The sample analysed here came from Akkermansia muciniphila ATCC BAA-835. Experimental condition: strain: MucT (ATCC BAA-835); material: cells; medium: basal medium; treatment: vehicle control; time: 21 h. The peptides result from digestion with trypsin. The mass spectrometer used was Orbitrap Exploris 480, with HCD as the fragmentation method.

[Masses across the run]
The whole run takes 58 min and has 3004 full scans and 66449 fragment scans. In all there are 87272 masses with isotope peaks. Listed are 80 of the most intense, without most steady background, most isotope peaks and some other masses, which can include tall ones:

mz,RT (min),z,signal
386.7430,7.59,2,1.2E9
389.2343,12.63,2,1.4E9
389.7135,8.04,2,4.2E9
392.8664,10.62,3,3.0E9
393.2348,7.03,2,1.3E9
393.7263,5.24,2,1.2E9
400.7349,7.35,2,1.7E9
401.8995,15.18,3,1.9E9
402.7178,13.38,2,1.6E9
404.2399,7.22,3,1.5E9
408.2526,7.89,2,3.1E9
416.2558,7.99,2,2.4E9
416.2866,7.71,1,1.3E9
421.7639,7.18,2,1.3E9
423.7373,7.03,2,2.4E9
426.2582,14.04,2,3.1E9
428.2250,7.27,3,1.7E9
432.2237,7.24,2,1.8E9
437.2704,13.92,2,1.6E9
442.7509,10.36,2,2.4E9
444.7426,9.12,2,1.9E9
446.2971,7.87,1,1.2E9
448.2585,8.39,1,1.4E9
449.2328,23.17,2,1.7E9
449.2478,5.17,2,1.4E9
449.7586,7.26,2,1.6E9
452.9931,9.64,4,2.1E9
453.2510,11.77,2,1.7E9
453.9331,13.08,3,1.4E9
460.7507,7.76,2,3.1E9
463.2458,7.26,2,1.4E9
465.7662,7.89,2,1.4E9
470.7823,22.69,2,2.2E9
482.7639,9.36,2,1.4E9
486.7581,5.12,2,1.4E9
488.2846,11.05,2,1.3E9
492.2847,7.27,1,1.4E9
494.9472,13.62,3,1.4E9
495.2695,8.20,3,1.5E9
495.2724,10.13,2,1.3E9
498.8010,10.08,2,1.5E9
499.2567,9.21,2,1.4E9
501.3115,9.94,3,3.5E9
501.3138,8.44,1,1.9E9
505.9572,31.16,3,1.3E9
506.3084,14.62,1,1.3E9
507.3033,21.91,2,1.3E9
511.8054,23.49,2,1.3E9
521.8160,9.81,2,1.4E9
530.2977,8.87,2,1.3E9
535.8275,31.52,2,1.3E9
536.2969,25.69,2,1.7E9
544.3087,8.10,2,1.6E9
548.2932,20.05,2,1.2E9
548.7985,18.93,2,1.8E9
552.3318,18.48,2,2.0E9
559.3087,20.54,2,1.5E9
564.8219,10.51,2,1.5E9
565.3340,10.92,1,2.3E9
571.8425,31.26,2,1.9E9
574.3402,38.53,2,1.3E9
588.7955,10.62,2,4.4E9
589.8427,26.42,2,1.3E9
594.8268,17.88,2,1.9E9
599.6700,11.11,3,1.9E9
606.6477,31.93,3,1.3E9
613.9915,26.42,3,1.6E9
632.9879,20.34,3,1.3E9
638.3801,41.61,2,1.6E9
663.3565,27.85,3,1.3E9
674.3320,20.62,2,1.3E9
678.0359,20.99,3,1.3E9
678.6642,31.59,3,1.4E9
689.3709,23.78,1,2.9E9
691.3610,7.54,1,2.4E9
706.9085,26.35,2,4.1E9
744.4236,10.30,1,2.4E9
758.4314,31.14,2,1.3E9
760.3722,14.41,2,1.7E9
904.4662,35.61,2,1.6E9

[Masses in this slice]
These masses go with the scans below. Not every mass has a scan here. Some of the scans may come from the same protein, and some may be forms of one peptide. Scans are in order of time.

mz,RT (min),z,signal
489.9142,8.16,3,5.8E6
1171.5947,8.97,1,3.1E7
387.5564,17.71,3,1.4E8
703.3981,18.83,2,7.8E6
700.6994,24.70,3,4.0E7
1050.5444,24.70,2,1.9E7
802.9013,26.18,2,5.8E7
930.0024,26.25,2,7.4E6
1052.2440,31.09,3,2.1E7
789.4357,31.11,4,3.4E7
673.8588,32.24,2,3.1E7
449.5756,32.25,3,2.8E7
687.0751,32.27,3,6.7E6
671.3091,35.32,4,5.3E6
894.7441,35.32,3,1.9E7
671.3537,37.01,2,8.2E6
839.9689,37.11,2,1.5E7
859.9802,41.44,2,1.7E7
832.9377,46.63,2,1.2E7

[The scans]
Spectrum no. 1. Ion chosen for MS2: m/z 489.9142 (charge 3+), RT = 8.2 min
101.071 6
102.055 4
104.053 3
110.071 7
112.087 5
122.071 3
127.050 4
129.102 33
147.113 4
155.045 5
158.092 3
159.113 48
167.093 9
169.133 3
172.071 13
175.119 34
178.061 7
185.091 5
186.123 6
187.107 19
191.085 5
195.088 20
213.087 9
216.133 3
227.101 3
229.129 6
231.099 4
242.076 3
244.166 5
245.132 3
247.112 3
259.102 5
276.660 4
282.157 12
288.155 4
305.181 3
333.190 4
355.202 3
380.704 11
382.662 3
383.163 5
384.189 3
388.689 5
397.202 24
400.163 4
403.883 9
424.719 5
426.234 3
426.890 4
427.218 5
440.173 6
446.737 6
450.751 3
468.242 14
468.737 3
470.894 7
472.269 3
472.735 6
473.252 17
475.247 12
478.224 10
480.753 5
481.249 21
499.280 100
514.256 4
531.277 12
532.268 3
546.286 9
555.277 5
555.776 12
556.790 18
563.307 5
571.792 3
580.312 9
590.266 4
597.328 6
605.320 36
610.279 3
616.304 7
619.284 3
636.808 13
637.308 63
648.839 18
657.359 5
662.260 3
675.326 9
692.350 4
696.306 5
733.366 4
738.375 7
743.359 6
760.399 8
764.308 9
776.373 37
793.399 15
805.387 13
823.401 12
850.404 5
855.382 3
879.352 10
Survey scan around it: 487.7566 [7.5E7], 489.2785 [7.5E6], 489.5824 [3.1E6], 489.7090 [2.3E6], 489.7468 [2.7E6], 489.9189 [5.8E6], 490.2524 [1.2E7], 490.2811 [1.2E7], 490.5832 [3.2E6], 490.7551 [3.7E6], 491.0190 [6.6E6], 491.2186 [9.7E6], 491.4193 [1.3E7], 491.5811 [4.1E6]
Peak labels:
175.119,y1 +R
657.359,y6
450.751,y8^2 +SR
499.280,y9^2 +P
556.790,y10^2 +D
605.320,y11^2 +P
403.883,y11^3
648.839,y12^2 +S
172.071,b2 +GN
259.102,b3 +S
158.092,y1-17
155.045,b2-17
242.076,b3-17
101.071,imm(Q)
112.087,imm(R-17)
Sequence: GNSPDPSRPVAQSR - very strong, 99%
From: Major facilitator superfamily MFS_1 (Amuc_1424, B2UKX3)

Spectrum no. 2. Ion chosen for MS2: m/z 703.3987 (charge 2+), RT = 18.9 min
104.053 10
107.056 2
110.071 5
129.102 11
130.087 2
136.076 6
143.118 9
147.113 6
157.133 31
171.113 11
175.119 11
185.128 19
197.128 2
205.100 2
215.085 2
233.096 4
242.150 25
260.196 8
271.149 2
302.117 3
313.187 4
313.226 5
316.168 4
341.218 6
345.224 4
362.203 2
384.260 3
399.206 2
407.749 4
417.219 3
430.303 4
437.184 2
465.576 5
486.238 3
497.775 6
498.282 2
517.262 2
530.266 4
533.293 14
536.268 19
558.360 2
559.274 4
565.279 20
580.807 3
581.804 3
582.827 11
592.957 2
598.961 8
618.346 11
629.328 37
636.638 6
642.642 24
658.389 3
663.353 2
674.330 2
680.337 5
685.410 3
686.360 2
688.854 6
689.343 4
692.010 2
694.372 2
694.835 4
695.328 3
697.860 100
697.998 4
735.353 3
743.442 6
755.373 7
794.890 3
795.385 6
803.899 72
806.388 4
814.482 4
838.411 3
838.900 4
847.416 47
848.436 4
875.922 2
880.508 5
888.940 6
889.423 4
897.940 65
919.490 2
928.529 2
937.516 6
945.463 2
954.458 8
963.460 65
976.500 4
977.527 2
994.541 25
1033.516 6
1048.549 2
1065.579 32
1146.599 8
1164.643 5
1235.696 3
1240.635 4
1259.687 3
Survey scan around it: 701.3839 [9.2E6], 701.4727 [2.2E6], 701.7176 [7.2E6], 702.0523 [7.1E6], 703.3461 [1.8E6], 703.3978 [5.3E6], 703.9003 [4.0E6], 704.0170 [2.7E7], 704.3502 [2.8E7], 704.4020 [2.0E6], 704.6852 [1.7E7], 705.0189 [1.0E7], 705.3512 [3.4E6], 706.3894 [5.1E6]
Peak labels:
147.113,y1 +K
260.196,y2 +L
430.303,y4 +GI
558.360,y5 +Q
743.442,y7 +NA
937.516,y9 +GH
994.541,y10 +G
497.775,y10^2
1065.579,y11 +A
533.293,y11^2
1164.643,y12 +V
582.827,y12^2
618.346,y13^2 +A
171.113,b2 +GL
242.150,b3 +A
341.218,b4 +V
663.353,b8
848.436,b10 +NA
976.500,b11 +Q
1033.516,b12 +G
517.262,b12^2
1146.599,b13 +I
1259.687,b14 +L
129.102,y1-18
130.087,y1-17
1048.549,y11-17
143.118,a2
110.071,imm(H)
Sequence: GLAVAGGHNAQGILK - very strong, 99%
From: Major facilitator superfamily MFS_1 (Amuc_1424, B2UKX3)
Further peaks fit a co-eluting peptide: AIMTSPDHPSGSDRLAEAVR, 3+, precursor 704.02. Ions: y1 175.119, b2 185.128, b3 316.168, y3 345.224, b4 417.219, y6 658.389

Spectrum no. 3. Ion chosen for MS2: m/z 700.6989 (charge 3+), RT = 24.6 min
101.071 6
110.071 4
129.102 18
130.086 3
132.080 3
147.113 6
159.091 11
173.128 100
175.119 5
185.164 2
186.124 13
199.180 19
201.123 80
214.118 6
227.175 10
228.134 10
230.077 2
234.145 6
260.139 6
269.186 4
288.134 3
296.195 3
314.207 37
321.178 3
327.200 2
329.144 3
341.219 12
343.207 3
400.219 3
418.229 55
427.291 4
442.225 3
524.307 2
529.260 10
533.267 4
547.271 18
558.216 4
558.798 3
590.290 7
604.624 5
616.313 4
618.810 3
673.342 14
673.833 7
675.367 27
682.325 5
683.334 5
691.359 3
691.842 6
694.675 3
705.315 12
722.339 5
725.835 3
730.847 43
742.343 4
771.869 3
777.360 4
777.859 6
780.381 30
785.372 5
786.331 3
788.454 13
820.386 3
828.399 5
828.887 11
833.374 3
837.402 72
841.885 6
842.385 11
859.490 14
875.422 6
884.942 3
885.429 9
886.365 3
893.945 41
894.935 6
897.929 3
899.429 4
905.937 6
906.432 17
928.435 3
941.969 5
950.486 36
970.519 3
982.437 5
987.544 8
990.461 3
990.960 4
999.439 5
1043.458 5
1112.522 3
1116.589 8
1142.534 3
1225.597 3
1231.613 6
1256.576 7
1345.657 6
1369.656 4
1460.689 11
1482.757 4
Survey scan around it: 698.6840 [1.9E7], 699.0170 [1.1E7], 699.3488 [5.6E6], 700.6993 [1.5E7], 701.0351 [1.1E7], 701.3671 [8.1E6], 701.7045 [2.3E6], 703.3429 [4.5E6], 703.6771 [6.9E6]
Peak labels:
147.113,y1 +K
234.145,y2 +S
321.178,y3 +S
418.229,y4 +P
547.271,y5 +E
675.367,y6 +K
788.454,y7 +I
859.490,y8 +A
987.544,y9 +Q
1116.589,y10 +E
558.798,y10^2
1231.613,y11 +D
616.313,y11^2
1345.657,y12 +N
1460.689,y13 +D
730.847,y13^2
780.381,y14^2 +V
837.402,y15^2 +N
893.945,y16^2 +L
950.486,y17^2 +L
201.123,b2 +TV
314.207,b3 +L
427.291,b4 +L
129.102,y1-18
130.086,y1-17
400.219,y4-18
529.260,y5-18
970.519,y9-17
722.339,y13-17^2
771.869,y14-17^2
828.399,y15-18^2
828.887,y15-17^2
884.942,y16-18^2
885.429,y16-17^2
941.969,y17-17^2
296.195,b3-18
524.307,b5-17
173.128,a2
186.124,internal-NV-28
199.180,internal-LL-28
214.118,internal-NV
227.175,internal-LL
228.134,internal-LN
230.077,internal-DN
327.200,internal-LNV
329.144,internal-NVD
341.219,internal-LLN
101.071,imm(Q)
Sequence: TVLLNVDNDEQAIKEPSSK - very strong, 99%
From: Major facilitator superfamily MFS_1 (Amuc_1424, B2UKX3)

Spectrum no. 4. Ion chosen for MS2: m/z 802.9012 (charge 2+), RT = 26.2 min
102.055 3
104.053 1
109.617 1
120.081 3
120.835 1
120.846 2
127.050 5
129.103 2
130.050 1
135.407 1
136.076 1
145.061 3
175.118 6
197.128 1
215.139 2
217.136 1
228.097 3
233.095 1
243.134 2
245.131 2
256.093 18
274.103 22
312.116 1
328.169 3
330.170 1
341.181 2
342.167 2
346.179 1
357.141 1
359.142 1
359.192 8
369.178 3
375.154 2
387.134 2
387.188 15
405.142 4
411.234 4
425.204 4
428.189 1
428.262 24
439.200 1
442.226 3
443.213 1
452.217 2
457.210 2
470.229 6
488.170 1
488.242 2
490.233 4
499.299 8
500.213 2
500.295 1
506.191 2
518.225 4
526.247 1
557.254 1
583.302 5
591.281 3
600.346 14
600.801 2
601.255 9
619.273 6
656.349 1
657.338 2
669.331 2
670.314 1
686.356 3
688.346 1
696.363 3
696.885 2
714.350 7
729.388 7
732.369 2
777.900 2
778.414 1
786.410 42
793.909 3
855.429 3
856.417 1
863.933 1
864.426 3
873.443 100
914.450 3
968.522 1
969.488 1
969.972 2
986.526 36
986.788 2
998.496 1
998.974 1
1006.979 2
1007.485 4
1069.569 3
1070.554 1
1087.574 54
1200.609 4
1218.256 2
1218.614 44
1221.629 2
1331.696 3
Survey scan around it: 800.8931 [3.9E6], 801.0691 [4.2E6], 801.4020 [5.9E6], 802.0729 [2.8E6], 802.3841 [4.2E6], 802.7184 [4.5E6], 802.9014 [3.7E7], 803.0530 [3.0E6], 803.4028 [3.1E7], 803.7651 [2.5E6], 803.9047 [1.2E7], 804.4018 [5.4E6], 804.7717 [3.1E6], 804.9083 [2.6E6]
Peak labels:
175.118,y1 +R
428.262,y4 +PGV
499.299,y5 +A
600.346,y6 +T
729.388,y7 +E
786.410,y8 +G
873.443,y9 +S
986.526,y10 +I
1087.574,y11 +T
1218.614,y12 +M
1331.696,y13 +I
145.061,b2 +GS
274.103,b3 +E
387.188,b4 +I
518.225,b5 +M
619.273,b6 +T
411.234,y4-17
855.429,y9-18
856.417,y9-17
968.522,y10-18
1069.569,y11-18
1070.554,y11-17
1200.609,y12-18
600.801,y12-18^2
127.050,b2-18
256.093,b3-18
369.178,b4-18
500.213,b5-18
714.350,b7-18
359.192,a4
490.233,a5
591.281,a6
197.128,internal-TI-18
215.139,internal-TI
217.136,internal-IM-28
233.095,internal-MT
243.134,internal-EI
245.131,internal-IM
328.169,internal-IMT-18
346.179,internal-IMT
375.154,internal-SGET
102.055,imm(E)
104.053,imm(M)
Sequence: GSEIMTISGETAPGVR - very strong, 99%
From: Major facilitator superfamily MFS_1 (Amuc_1424, B2UKX3)

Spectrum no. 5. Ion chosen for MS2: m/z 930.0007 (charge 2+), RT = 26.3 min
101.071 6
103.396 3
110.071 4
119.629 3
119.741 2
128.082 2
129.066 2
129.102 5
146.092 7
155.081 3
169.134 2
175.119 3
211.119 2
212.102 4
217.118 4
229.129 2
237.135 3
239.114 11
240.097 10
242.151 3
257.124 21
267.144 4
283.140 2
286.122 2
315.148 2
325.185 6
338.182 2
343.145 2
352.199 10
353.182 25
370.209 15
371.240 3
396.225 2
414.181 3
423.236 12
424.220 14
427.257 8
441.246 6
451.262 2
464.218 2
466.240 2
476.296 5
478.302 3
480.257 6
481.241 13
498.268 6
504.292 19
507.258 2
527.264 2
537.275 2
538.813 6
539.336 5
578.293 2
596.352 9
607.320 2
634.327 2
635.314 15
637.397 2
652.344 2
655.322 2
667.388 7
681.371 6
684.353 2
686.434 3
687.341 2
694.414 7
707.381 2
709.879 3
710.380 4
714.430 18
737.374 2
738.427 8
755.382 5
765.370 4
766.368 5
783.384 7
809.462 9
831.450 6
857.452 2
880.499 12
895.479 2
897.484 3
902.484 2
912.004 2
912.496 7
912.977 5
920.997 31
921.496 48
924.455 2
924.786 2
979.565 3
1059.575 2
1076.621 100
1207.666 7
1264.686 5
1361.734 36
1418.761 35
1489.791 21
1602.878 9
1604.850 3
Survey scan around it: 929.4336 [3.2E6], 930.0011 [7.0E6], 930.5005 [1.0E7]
Peak labels:
175.119,y1 +R
371.240,y3 +PV
539.336,y5 +PA
596.352,y6 +G
667.388,y7 +A
738.427,y8 +A
809.462,y9 +A
880.499,y10 +A
979.565,y11 +V
1076.621,y12 +P
538.813,y12^2
1207.666,y13 +M
1264.686,y14 +G
1361.734,y15 +P
681.371,y15^2
1418.761,y16 +G
709.879,y16^2
1489.791,y17 +A
1602.878,y18 +L
257.124,b2 +QQ
370.209,b3 +L
441.246,b4 +A
498.268,b5 +G
652.344,b7 +PG
783.384,b8 +M
857.452,y19-17^2
239.114,b2-18
240.097,b2-17
352.199,b3-18
353.182,b3-17
423.236,b4-18
424.220,b4-17
480.257,b5-18
481.241,b5-17
578.293,b6-17
634.327,b7-18
635.314,b7-17
765.370,b8-18
101.071,a1
229.129,a2
755.382,a8
920.997,p-18^2
921.496,p-17^2
129.066,internal-AG
155.081,internal-GP
212.102,internal-GPG
242.151,internal-QL
283.140,internal-AGPG
286.122,internal-PGM
343.145,internal-GPGM
710.380,y16^2 M+1
Sequence: QQLAGPGMPVAAAAGPAPVR - very strong, 99%
From: Major facilitator superfamily MFS_1 (Amuc_1424, B2UKX3)

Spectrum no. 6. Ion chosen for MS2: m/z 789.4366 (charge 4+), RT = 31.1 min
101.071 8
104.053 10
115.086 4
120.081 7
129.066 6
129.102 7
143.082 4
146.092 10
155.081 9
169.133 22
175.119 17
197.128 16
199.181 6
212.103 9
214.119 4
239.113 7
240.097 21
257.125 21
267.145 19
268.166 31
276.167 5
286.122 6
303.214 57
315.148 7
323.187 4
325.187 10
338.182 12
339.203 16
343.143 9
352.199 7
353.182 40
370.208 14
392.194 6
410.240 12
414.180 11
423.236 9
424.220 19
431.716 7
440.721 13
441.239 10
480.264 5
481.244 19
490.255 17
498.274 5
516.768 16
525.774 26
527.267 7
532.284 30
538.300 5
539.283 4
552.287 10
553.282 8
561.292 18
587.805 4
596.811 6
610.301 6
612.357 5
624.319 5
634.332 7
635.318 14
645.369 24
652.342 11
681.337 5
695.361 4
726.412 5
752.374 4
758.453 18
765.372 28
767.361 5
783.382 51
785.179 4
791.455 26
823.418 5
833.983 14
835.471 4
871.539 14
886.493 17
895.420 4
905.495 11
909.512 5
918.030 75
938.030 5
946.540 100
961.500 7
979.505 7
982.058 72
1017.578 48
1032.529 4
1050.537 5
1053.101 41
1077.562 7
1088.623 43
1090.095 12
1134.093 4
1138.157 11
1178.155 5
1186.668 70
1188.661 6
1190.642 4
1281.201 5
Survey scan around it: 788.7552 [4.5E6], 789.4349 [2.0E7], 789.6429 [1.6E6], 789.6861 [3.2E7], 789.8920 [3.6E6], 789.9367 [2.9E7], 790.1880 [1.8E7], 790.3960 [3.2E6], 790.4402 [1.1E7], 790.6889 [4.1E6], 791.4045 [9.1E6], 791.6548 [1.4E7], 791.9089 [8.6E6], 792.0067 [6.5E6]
Relative to scan 5, this peptide measures about 1295.73 Da heavier. Shared peaks include that scan's b2, b3, b7, b8 and y1. Shifted by that mass, divided by the ion's charge: scan 5's y12^2 to 1186.668 (y24^2 here).
Peak labels:
175.119,y1 +R
303.214,y2 +K
532.284,y5 +GGD
645.369,y6 +I
323.187,y6^2
758.453,y7 +L
871.539,y8 +L
833.983,y15^2
918.030,y17^2 +PA
612.357,y17^3
946.540,y18^2 +G
982.058,y19^2 +A
1017.578,y20^2 +A
1053.101,y21^2 +A
1088.623,y22^2 +A
1138.157,y23^2 +V
1186.668,y24^2 +P
791.455,y24^3
886.493,y27^3 +PGM
905.495,y28^3 +G
257.125,b2 +QQ
370.208,b3 +L
652.342,b7
783.382,b8 +M
979.505,b10 +PV
1050.537,b11 +A
909.512,y17-17^2
938.030,y18-17^2
1178.155,y24-17^2
239.113,b2-18
240.097,b2-17
352.199,b3-18
353.182,b3-17
423.236,b4-18
424.220,b4-17
481.244,b5-17
634.332,b7-18
635.318,b7-17
765.372,b8-18
961.500,b10-18
1032.529,b11-18
1134.093,b24-17^2
101.071,a1
785.179,p-17^4
115.086,internal-AA-28
129.066,internal-AG
143.082,internal-AA
155.081,internal-GP
169.133,internal-PV-28
197.128,internal-PV
212.103,internal-GPG
214.119,internal-AAA
268.166,internal-PVA
286.122,internal-PGM
339.203,internal-LAGP
343.143,internal-GPGM
410.240,internal-PVAAA
553.282,internal-PGMPVA
104.053,imm(M)
Sequence: QQLAGPGMPVAAAAGPAPVRENSILLIGGDKR - very strong, 99%
From: Major facilitator superfamily MFS_1 (Amuc_1424, B2UKX3)

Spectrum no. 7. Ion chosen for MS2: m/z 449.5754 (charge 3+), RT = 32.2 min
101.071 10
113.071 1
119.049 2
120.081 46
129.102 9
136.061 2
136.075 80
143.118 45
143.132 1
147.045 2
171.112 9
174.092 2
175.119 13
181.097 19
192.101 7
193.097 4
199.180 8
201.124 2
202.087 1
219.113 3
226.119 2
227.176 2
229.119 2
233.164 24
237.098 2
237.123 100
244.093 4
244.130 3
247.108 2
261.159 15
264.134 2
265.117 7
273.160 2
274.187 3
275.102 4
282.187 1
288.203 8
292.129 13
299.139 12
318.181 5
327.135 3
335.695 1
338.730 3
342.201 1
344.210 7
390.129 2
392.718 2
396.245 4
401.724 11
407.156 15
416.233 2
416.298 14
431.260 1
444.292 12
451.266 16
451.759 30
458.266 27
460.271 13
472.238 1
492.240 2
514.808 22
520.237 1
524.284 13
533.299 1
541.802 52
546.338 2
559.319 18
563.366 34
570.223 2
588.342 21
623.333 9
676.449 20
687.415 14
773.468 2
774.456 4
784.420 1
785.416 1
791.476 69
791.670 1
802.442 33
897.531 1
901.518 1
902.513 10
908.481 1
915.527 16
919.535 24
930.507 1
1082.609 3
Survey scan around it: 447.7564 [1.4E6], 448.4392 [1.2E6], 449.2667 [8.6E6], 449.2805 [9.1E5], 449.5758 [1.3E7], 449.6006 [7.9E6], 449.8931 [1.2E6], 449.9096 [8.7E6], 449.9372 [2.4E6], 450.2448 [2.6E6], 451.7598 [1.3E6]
Peak labels:
175.119,y1 +R
288.203,y2 +L
416.298,y3 +K
563.366,y4 +F
282.187,y4^2
676.449,y5 +I
338.730,y5^2
791.476,y6 +D
396.245,y6^2
919.535,y7 +Q
460.271,y7^2
541.802,y8^2 +Y
623.333,y9^2 +Y
265.117,b2 +TY
546.338,y4-17
773.468,y6-18
774.456,y6-17
901.518,y7-18
902.513,y7-17
451.266,y7-18^2
451.759,y7-17^2
247.108,b2-18
237.123,a2
201.124,internal-DI-28
229.119,internal-DI
233.164,internal-IF-28
244.093,internal-QD
261.159,internal-IF
264.134,internal-YQ-28
292.129,internal-YQ
299.139,internal-YY-28
327.135,internal-YY
407.156,internal-YQD
520.237,internal-YQDI
570.223,internal-YYQD
101.071,imm(Q)
120.081,imm(F)
136.075,imm(Y)
Sequence: TYYQDIFKLR - very strong, 99%
From: Major facilitator superfamily MFS_1 (Amuc_1424, B2UKX3)
Further peaks fit a co-eluting peptide: GLFLIDKDGIVR, 3+, precursor 449.27. Ions: b2 171.112, y2 274.187, b3 318.181, y4 444.292, y5 559.319, y6 687.415, y7 802.442, y8 915.527

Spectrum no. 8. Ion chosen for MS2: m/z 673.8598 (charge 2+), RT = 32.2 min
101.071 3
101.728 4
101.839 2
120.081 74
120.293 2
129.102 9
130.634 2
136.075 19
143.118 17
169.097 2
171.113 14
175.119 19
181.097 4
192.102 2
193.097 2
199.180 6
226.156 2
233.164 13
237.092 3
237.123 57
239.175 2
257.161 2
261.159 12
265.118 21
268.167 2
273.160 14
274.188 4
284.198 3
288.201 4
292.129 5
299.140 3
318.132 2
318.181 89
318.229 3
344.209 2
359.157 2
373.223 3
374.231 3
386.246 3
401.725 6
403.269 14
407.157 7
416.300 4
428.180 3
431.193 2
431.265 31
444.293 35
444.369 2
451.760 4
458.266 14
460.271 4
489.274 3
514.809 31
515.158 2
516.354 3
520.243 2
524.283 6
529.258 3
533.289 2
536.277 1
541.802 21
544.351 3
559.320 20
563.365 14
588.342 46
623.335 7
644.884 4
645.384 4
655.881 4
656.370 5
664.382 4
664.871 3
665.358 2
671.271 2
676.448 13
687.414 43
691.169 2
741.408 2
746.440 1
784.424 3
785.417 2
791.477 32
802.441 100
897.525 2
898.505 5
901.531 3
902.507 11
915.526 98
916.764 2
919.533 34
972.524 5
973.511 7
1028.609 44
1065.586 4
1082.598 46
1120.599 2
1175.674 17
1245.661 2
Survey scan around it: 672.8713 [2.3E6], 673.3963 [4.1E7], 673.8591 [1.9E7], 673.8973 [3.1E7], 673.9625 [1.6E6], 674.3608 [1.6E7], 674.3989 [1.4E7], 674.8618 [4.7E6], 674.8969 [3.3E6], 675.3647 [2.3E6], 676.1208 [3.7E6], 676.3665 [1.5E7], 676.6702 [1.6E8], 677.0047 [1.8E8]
Same neutral mass as scan 7, at another charge and at about the same time. Recurring here: that scan's y3, y4, y5, y6, y7, y7^2, y8^2 and y9^2.
Peak labels:
175.119,y1 +R
288.201,y2 +L
416.300,y3 +K
563.365,y4 +F
676.448,y5 +I
791.477,y6 +D
919.533,y7 +Q
460.271,y7^2
1082.598,y8 +Y
541.802,y8^2
1245.661,y9 +Y
623.335,y9^2
265.118,b2 +TY
428.180,b3 +Y
671.271,b5 +QD
901.531,y7-18
902.507,y7-17
451.760,y7-17^2
533.289,y8-17^2
237.123,a2
407.157,internal-YQD
101.071,imm(Q)
120.081,imm(F)
136.075,imm(Y)
Sequence: TYYQDIFKLR - very strong, 99%
From: Major facilitator superfamily MFS_1 (Amuc_1424, B2UKX3)
Further peaks fit a co-eluting peptide: GLFLIDKDGIVR, 2+, precursor 673.40. Ions: b2 171.113, y2 274.188, b3 318.181, b4 431.265, y4 444.293, b5 544.351, y5 559.320, y6 687.414, y7 802.441, y8 915.526, y9 1028.609, y10 1175.674

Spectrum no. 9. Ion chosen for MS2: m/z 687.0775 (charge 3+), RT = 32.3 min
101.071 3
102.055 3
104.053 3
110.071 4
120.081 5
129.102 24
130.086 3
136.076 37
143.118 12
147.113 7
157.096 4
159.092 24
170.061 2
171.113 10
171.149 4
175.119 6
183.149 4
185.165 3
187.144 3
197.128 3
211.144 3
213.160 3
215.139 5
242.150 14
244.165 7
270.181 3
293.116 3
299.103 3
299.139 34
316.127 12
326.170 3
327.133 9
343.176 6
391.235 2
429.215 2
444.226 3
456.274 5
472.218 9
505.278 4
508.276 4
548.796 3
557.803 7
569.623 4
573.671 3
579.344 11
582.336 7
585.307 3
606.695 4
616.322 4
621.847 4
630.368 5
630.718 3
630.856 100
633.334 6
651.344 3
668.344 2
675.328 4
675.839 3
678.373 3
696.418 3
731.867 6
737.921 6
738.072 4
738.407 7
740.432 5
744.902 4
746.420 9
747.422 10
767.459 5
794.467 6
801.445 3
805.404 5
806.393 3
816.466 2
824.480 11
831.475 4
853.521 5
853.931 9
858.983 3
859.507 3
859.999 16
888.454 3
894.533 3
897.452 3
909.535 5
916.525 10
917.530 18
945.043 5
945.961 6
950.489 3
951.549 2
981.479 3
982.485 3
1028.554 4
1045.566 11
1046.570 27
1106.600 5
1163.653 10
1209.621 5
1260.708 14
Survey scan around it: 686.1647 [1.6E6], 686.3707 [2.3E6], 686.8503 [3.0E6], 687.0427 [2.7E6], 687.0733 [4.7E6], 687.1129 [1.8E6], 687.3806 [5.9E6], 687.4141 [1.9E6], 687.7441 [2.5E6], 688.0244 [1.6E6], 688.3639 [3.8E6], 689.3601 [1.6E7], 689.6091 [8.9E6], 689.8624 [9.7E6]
Relative to scan 2, the neutral mass is about 653.43 Da heavier. Shared peaks include that scan's b2, b3 and y1. Moved by the same mass, divided by the ion's charge: that scan's y10^2 to 824.480 (y16^2 here), y11^2 to 859.999 (y17^2 here), y12^2 to 909.535 (y18^2 here), y13^2 to 945.043 (y19^2 here).
Peak labels:
147.113,y1 +K
187.144,y3^2 +LI
767.459,y14^2
824.480,y16^2 +GG
859.999,y17^2 +A
909.535,y18^2 +V
606.695,y18^3
945.043,y19^2 +A
630.368,y19^3
171.113,b2 +GL
242.150,b3 +A
129.102,y1-18
130.086,y1-17
143.118,a2
101.071,imm(Q)
110.071,imm(H)
Sequence: GLAVAGGHNAQGILKDALLIK - strong, 90%
From: Major facilitator superfamily MFS_1 (Amuc_1424, B2UKX3)
Further peaks fit a co-eluting peptide: YYEGLIQNFPK, 2+, precursor 686.35. Ions: y2 244.165, b2 327.133, y3 391.235, y4 505.278, y5 633.334, y6 746.420, y7 859.507, y8 916.525, y9 1045.566

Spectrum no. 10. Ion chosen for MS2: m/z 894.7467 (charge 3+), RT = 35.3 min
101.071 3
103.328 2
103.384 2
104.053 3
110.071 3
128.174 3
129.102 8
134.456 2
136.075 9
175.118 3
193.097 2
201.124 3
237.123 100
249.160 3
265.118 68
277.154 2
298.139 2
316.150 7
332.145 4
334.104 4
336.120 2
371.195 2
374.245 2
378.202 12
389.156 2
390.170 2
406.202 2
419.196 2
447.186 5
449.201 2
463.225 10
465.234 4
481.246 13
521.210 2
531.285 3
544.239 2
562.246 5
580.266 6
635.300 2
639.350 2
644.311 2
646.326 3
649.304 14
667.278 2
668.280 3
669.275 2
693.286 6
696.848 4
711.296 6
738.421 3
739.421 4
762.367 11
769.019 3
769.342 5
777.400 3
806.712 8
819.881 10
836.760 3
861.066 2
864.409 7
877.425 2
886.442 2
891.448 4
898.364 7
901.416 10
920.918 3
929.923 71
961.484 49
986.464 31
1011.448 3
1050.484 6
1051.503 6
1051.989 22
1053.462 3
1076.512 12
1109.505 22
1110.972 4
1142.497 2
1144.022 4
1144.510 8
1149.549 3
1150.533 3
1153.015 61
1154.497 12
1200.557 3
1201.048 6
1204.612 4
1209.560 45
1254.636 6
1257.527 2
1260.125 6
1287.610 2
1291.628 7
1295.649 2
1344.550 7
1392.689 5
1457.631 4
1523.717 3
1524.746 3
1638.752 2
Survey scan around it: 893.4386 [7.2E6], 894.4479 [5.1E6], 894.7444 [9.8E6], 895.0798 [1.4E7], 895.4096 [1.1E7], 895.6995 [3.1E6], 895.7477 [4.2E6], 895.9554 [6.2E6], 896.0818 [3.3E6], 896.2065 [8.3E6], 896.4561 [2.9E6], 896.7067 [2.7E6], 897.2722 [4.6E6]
Peak labels:
175.118,y1 +R
406.202,y4 +SSG
463.225,y5 +G
649.304,y6 +W
777.400,y7 +K
961.484,y9 +PS
481.246,y9^2
1076.512,y10 +D
1204.612,y11 +K
1291.628,y12 +S
646.326,y12^2
1392.689,y13 +T
696.848,y13^2
1523.717,y14 +M
762.367,y14^2
1638.752,y15 +D
819.881,y15^2
901.416,y16^2 +Y
929.923,y17^2 +G
986.464,y18^2 +I
1051.989,y19^2 +M
1109.505,y20^2 +D
1153.015,y21^2 +S
1209.560,y22^2 +L
806.712,y22^3
861.066,y23^3 +Y
265.118,b2 +TY
378.202,b3 +L
465.234,b4 +S
580.266,b5 +D
711.296,b6 +M
316.150,y6-18^2
920.918,y17-18^2
1144.510,y21-17^2
1200.557,y22-18^2
1201.048,y22-17^2
562.246,b5-18
693.286,b6-18
237.123,a2
201.124,internal-LS
249.160,internal-YL-28
277.154,internal-YL
334.104,internal-SDM
336.120,internal-GYD
449.201,internal-IGYD
104.053,imm(M)
136.075,imm(Y)
Sequence: TYLSDMIGYDMTSKDPSKWGSSGR - very strong, 99%
From: Major facilitator superfamily MFS_1 (Amuc_1424, B2UKX3)

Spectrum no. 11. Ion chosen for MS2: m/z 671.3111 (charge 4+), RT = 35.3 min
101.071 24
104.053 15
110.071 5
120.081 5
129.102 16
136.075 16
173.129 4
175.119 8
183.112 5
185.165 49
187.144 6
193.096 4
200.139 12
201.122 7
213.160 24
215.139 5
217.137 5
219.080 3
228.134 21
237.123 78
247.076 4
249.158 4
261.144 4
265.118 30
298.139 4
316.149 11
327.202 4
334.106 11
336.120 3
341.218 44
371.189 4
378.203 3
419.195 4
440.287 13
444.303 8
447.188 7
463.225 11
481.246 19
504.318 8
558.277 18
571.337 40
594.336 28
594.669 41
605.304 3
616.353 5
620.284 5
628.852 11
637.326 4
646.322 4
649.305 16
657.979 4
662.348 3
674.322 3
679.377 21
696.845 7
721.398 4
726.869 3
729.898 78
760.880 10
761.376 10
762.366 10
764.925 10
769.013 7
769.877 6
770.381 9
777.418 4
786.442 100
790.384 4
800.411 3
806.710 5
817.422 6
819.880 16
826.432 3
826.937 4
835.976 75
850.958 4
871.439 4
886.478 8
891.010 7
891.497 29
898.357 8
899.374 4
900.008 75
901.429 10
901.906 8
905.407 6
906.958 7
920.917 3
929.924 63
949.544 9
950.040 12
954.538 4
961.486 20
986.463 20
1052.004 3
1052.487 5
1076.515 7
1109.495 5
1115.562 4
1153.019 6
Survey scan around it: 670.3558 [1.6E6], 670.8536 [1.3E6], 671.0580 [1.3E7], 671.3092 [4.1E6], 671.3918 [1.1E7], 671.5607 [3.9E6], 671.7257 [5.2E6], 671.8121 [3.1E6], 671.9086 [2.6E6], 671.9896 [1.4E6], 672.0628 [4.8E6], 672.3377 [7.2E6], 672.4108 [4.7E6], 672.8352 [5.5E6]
The same neutral mass as scan 10, in a different charge state and at about the same time. Shared peaks include that scan's y13^2, y14^2, y15^2, y17^2, y18^2, y20^2, y21^2 and y22^3.
Peak labels:
175.119,y1 +R
463.225,y5
649.305,y6 +W
961.486,y9 +PSK
481.246,y9^2
1076.515,y10 +D
646.322,y12^2 +SK
696.845,y13^2 +T
762.366,y14^2 +M
819.880,y15^2 +D
929.924,y17^2 +GY
620.284,y17^3
986.463,y18^2 +I
657.979,y18^3
1109.495,y20^2 +DM
1153.019,y21^2 +S
769.013,y21^3
806.710,y22^3 +L
265.118,b2 +TY
378.203,b3 +L
316.149,y6-18^2
920.917,y17-18^2
237.123,a2
334.106,internal-SDM
336.120,internal-GYD
447.188,internal-LSDM
104.053,imm(M)
136.075,imm(Y)
Sequence: TYLSDMIGYDMTSKDPSKWGSSGR - very strong, 99%
From: Major facilitator superfamily MFS_1 (Amuc_1424, B2UKX3)
Further peaks fit a co-eluting peptide: IVQVITTDGILIEGDLRR, 3+, precursor 671.05. Ions: b2 213.160, b3 341.218, b4 440.287, y3 444.303, y5 616.353

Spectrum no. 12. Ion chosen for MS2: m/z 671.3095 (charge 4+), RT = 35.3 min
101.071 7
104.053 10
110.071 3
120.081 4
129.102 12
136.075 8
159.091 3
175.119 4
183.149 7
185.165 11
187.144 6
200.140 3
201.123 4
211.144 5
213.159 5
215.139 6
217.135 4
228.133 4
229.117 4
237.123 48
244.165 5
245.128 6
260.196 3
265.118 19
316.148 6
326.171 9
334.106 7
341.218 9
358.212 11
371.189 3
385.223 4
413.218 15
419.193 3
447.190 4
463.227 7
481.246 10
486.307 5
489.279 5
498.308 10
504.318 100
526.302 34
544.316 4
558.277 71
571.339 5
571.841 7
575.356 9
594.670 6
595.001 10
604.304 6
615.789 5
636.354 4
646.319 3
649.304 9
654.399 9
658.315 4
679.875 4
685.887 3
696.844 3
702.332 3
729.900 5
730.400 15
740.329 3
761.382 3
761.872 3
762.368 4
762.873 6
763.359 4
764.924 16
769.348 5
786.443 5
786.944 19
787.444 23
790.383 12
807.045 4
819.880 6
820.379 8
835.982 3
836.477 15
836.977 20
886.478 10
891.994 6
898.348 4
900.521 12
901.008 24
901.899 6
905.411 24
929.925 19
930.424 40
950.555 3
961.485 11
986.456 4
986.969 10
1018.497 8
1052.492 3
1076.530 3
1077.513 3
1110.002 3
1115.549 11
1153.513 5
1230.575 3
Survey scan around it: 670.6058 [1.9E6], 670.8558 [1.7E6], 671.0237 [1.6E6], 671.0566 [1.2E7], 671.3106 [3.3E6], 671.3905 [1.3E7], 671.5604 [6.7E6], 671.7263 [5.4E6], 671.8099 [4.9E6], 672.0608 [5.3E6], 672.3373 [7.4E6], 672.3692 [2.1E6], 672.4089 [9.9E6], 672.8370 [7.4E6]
The same precursor as scan 11 and at about the same time. Recurring here: scan 11's y9, y9^2, y12^2, y13^2, y14^2, y15^2, y17^2 and y18^2.
Peak labels:
175.119,y1 +R
463.227,y5
649.304,y6 +W
961.485,y9 +PSK
481.246,y9^2
646.319,y12^2 +SKD
696.844,y13^2 +T
762.368,y14^2 +M
819.880,y15^2 +D
929.925,y17^2 +GY
986.456,y18^2 +I
265.118,b2 +TY
316.148,y6-18^2
237.123,a2
104.053,imm(M)
136.075,imm(Y)
159.091,imm(W)
762.873,y14^2 M+1
820.379,y15^2 M+1
930.424,y17^2 M+1
Sequence: TYLSDMIGYDMTSKDPSKWGSSGR - very strong, 99%
From: Major facilitator superfamily MFS_1 (Amuc_1424, B2UKX3)

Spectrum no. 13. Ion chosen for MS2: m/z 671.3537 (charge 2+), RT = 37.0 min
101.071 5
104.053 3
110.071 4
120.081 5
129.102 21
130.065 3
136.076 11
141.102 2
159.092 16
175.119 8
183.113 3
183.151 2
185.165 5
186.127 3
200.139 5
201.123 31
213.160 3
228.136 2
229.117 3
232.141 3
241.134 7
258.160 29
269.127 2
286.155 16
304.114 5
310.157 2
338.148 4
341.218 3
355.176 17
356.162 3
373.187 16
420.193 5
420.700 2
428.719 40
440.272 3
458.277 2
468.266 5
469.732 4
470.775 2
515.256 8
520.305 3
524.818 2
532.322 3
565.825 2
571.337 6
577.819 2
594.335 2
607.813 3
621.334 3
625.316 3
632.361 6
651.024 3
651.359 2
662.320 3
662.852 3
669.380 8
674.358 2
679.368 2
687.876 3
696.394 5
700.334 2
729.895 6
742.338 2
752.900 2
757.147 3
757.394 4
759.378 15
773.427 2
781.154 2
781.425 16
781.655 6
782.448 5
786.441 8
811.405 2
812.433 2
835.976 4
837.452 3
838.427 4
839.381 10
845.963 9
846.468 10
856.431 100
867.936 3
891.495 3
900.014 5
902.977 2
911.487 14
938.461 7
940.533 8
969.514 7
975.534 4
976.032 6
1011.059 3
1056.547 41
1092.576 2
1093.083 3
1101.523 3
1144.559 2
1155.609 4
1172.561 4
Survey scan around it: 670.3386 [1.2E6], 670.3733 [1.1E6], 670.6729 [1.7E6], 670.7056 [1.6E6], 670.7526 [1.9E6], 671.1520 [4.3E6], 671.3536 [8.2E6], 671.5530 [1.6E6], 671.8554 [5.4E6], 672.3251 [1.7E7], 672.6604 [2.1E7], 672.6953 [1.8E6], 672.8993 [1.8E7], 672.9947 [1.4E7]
Peak labels:
175.119,y1 +R
232.141,y2 +G
515.256,y5 +PGE
662.320,y6 +F
759.378,y7 +P
856.431,y8 +P
428.719,y8^2
969.514,y9 +L
1056.547,y10 +S
1155.609,y11 +V
286.155,b2 +WV
373.187,b3 +S
838.427,y8-18
355.176,b3-18
258.160,a2
183.113,internal-SL-18
201.123,internal-SL
120.081,imm(F)
159.092,imm(W)
Sequence: WVSLPPFPGEGR - very strong, 99%
From: Major facilitator superfamily MFS_1 (Amuc_1424, B2UKX3)

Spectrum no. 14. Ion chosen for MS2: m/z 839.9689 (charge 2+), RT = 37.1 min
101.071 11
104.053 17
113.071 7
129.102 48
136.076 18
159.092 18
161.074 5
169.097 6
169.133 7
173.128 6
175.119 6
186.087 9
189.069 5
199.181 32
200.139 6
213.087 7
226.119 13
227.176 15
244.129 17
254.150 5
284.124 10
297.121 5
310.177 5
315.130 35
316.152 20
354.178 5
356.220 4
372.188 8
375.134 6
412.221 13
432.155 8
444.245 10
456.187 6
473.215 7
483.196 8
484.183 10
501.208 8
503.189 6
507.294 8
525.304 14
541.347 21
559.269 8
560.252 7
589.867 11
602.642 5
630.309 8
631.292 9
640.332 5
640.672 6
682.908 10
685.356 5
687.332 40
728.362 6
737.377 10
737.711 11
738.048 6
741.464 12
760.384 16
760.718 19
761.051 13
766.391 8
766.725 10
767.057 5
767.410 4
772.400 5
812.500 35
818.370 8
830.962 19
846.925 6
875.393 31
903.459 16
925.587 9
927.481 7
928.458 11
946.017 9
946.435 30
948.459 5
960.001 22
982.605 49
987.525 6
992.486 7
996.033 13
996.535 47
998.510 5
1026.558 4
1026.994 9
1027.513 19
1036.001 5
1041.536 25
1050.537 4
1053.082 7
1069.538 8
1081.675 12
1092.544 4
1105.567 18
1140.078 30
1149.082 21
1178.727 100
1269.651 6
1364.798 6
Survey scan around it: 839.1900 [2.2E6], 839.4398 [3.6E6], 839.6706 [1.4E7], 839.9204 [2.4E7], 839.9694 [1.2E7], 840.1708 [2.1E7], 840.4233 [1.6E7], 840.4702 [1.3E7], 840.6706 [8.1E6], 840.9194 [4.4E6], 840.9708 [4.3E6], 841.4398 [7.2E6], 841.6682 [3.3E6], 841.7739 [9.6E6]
Peak labels:
175.119,y1 +R
541.347,y5
741.464,y7 +TV
812.500,y8 +A
925.587,y9 +I
982.605,y10 +G
1081.675,y11 +V
1178.727,y12 +P
589.867,y12^2
1364.798,y13 +W
682.908,y13^2
186.087,b2 +QG
315.130,b3 +E
501.208,b4 +W
297.121,b3-18
483.196,b4-18
484.183,b4-17
101.071,a1
473.215,a4
830.962,p-18^2
254.150,internal-PVG
159.092,imm(W)
Sequence: QGEWPVGIATVPAVVR - very strong, 99%
From: Major facilitator superfamily MFS_1 (Amuc_1424, B2UKX3)
Further peaks fit a co-eluting peptide: LLEEAQKDVWHRWNLYQSIAGMGADKPAE, 4+, precursor 839.67. Ions: b2 227.176, y3 316.152, b3 356.220, y4 444.245, y5 559.269, y6 630.309, y7 687.332, y8 818.370, y9 875.393, b8 927.481, y10 946.435

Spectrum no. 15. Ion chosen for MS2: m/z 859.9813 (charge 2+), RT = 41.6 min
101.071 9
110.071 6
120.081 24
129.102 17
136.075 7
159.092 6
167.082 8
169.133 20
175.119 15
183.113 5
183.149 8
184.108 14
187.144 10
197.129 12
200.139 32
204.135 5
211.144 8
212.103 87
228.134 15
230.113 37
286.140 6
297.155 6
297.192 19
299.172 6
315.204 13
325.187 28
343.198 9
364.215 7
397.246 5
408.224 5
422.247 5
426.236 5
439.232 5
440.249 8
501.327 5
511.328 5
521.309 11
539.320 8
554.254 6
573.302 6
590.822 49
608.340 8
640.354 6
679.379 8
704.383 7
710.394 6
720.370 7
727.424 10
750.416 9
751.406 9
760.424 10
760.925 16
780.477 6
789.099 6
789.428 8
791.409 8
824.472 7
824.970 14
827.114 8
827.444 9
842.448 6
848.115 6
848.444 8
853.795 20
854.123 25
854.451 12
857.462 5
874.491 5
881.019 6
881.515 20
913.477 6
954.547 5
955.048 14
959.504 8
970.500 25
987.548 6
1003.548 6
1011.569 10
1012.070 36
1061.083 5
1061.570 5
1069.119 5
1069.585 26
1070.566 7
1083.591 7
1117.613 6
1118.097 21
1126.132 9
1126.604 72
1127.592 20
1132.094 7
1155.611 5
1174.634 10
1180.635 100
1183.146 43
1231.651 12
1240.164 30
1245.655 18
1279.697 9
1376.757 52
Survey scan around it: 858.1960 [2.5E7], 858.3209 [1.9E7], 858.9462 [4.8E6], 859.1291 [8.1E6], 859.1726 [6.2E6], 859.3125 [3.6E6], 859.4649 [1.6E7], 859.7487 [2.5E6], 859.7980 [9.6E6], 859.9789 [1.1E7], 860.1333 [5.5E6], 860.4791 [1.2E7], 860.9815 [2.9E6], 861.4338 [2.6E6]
Peak labels:
204.135,y2 +GK
608.340,y6
679.379,y7 +A
750.416,y8 +A
913.477,y9 +Y
970.500,y10 +G
1083.591,y11 +L
1180.635,y12 +P
590.822,y12^2
1279.697,y13 +V
640.354,y13^2
1376.757,y14 +P
230.113,b3 +AGT
343.198,b4 +L
440.249,b5 +P
539.320,b6 +V
129.102,y1-18
212.103,b3-18
325.187,b4-18
521.309,b6-18
101.071,a2
315.204,a4
573.302,internal-PLGYAA
120.081,imm(F)
136.075,imm(Y)
Sequence: AGTLPVPLGYAAFASVGK - very strong, 99%
From: Major facilitator superfamily MFS_1 (Amuc_1424, B2UKX3)

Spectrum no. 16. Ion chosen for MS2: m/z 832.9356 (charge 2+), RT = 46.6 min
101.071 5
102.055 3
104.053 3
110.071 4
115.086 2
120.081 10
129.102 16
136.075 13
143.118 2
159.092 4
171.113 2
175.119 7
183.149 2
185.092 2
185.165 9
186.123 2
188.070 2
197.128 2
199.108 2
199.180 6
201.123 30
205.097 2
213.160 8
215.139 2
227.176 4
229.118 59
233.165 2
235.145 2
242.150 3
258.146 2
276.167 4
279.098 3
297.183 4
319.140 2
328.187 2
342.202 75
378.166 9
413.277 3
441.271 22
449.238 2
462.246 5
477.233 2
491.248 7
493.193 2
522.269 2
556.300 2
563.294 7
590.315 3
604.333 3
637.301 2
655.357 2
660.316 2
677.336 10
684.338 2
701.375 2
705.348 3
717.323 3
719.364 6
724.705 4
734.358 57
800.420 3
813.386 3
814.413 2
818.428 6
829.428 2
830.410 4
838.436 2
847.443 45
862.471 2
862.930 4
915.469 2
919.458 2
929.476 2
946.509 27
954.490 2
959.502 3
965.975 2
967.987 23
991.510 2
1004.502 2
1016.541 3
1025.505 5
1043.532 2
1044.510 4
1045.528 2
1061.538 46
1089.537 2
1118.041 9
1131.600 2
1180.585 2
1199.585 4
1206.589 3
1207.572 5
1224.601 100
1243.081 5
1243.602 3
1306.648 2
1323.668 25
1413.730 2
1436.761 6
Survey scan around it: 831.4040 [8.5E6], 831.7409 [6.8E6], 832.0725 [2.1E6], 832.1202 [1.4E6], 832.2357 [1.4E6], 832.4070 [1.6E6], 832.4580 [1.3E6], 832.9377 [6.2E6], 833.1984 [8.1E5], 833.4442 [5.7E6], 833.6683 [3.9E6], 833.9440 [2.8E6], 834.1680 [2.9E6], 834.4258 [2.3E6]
Peak labels:
175.119,y1 +R
276.167,y2 +T
462.246,y3 +W
563.294,y4 +T
677.336,y5 +N
734.358,y6 +G
847.443,y7 +I
946.509,y8 +V
1061.538,y9 +D
1224.601,y10 +Y
1323.668,y11 +V
1436.761,y12 +L
229.118,b2 +DI
342.202,b3 +L
441.271,b4 +V
604.333,b5 +Y
719.364,b6 +D
818.428,b7 +V
660.316,y5-17
829.428,y7-18
830.410,y7-17
929.476,y8-17
1043.532,y9-18
1044.510,y9-17
522.269,y9-18^2
1206.589,y10-18
1207.572,y10-17
1306.648,y11-17
800.420,b7-18
201.123,a2
413.277,a4
143.118,internal-IG-28
171.113,internal-IG
185.165,internal-LV-28
199.180,internal-IL-28
213.160,internal-LV
227.176,internal-IL
279.098,internal-YD
328.187,internal-DVI
378.166,internal-VYD
477.233,internal-VYDV
491.248,internal-LVYD
136.075,imm(Y)
159.092,imm(W)
Sequence: DILVYDVIGNTWTR - very strong, 99%
From: Major facilitator superfamily MFS_1 (Amuc_1424, B2UKX3)

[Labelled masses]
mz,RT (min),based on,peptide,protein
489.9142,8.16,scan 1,GNSPDPSRPVAQSR,Major facilitator superfamily MFS_1 (B2UKX3)
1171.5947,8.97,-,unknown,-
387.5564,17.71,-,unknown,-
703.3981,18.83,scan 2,GLAVAGGHNAQGILK,Major facilitator superfamily MFS_1 (B2UKX3)
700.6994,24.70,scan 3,TVLLNVDNDEQAIKEPSSK,Major facilitator superfamily MFS_1 (B2UKX3)
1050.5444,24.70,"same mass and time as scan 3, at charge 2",TVLLNVDNDEQAIKEPSSK,Major facilitator superfamily MFS_1 (B2UKX3)
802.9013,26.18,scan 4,GSEIMTISGETAPGVR,Major facilitator superfamily MFS_1 (B2UKX3)
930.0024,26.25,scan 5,QQLAGPGMPVAAAAGPAPVR,Major facilitator superfamily MFS_1 (B2UKX3)
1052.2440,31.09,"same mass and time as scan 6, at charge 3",QQLAGPGMPVAAAAGPAPVRENSILLIGGDKR,Major facilitator superfamily MFS_1 (B2UKX3)
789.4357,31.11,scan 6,QQLAGPGMPVAAAAGPAPVRENSILLIGGDKR,Major facilitator superfamily MFS_1 (B2UKX3)
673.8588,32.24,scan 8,TYYQDIFKLR,Major facilitator superfamily MFS_1 (B2UKX3)
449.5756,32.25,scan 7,TYYQDIFKLR,Major facilitator superfamily MFS_1 (B2UKX3)
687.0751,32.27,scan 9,GLAVAGGHNAQGILKDALLIK,Major facilitator superfamily MFS_1 (B2UKX3)
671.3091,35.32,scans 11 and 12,TYLSDMIGYDMTSKDPSKWGSSGR,Major facilitator superfamily MFS_1 (B2UKX3)
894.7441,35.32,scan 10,TYLSDMIGYDMTSKDPSKWGSSGR,Major facilitator superfamily MFS_1 (B2UKX3)
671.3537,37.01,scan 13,WVSLPPFPGEGR,Major facilitator superfamily MFS_1 (B2UKX3)
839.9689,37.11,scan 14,QGEWPVGIATVPAVVR,Major facilitator superfamily MFS_1 (B2UKX3)
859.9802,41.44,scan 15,AGTLPVPLGYAAFASVGK,Major facilitator superfamily MFS_1 (B2UKX3)
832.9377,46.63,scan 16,DILVYDVIGNTWTR,Major facilitator superfamily MFS_1 (B2UKX3)

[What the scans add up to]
- Scans 1, 2, 3, 4, 5, 6, 7, 8, 9, 10, 11, 12, 13, 14, 15 and 16: 13 peptides of Major facilitator superfamily MFS_1 (Amuc_1424, B2UKX3). These scans cover residues 94-103, 110-148, 207-218, 249-364 and 622-640 of its 850 residues.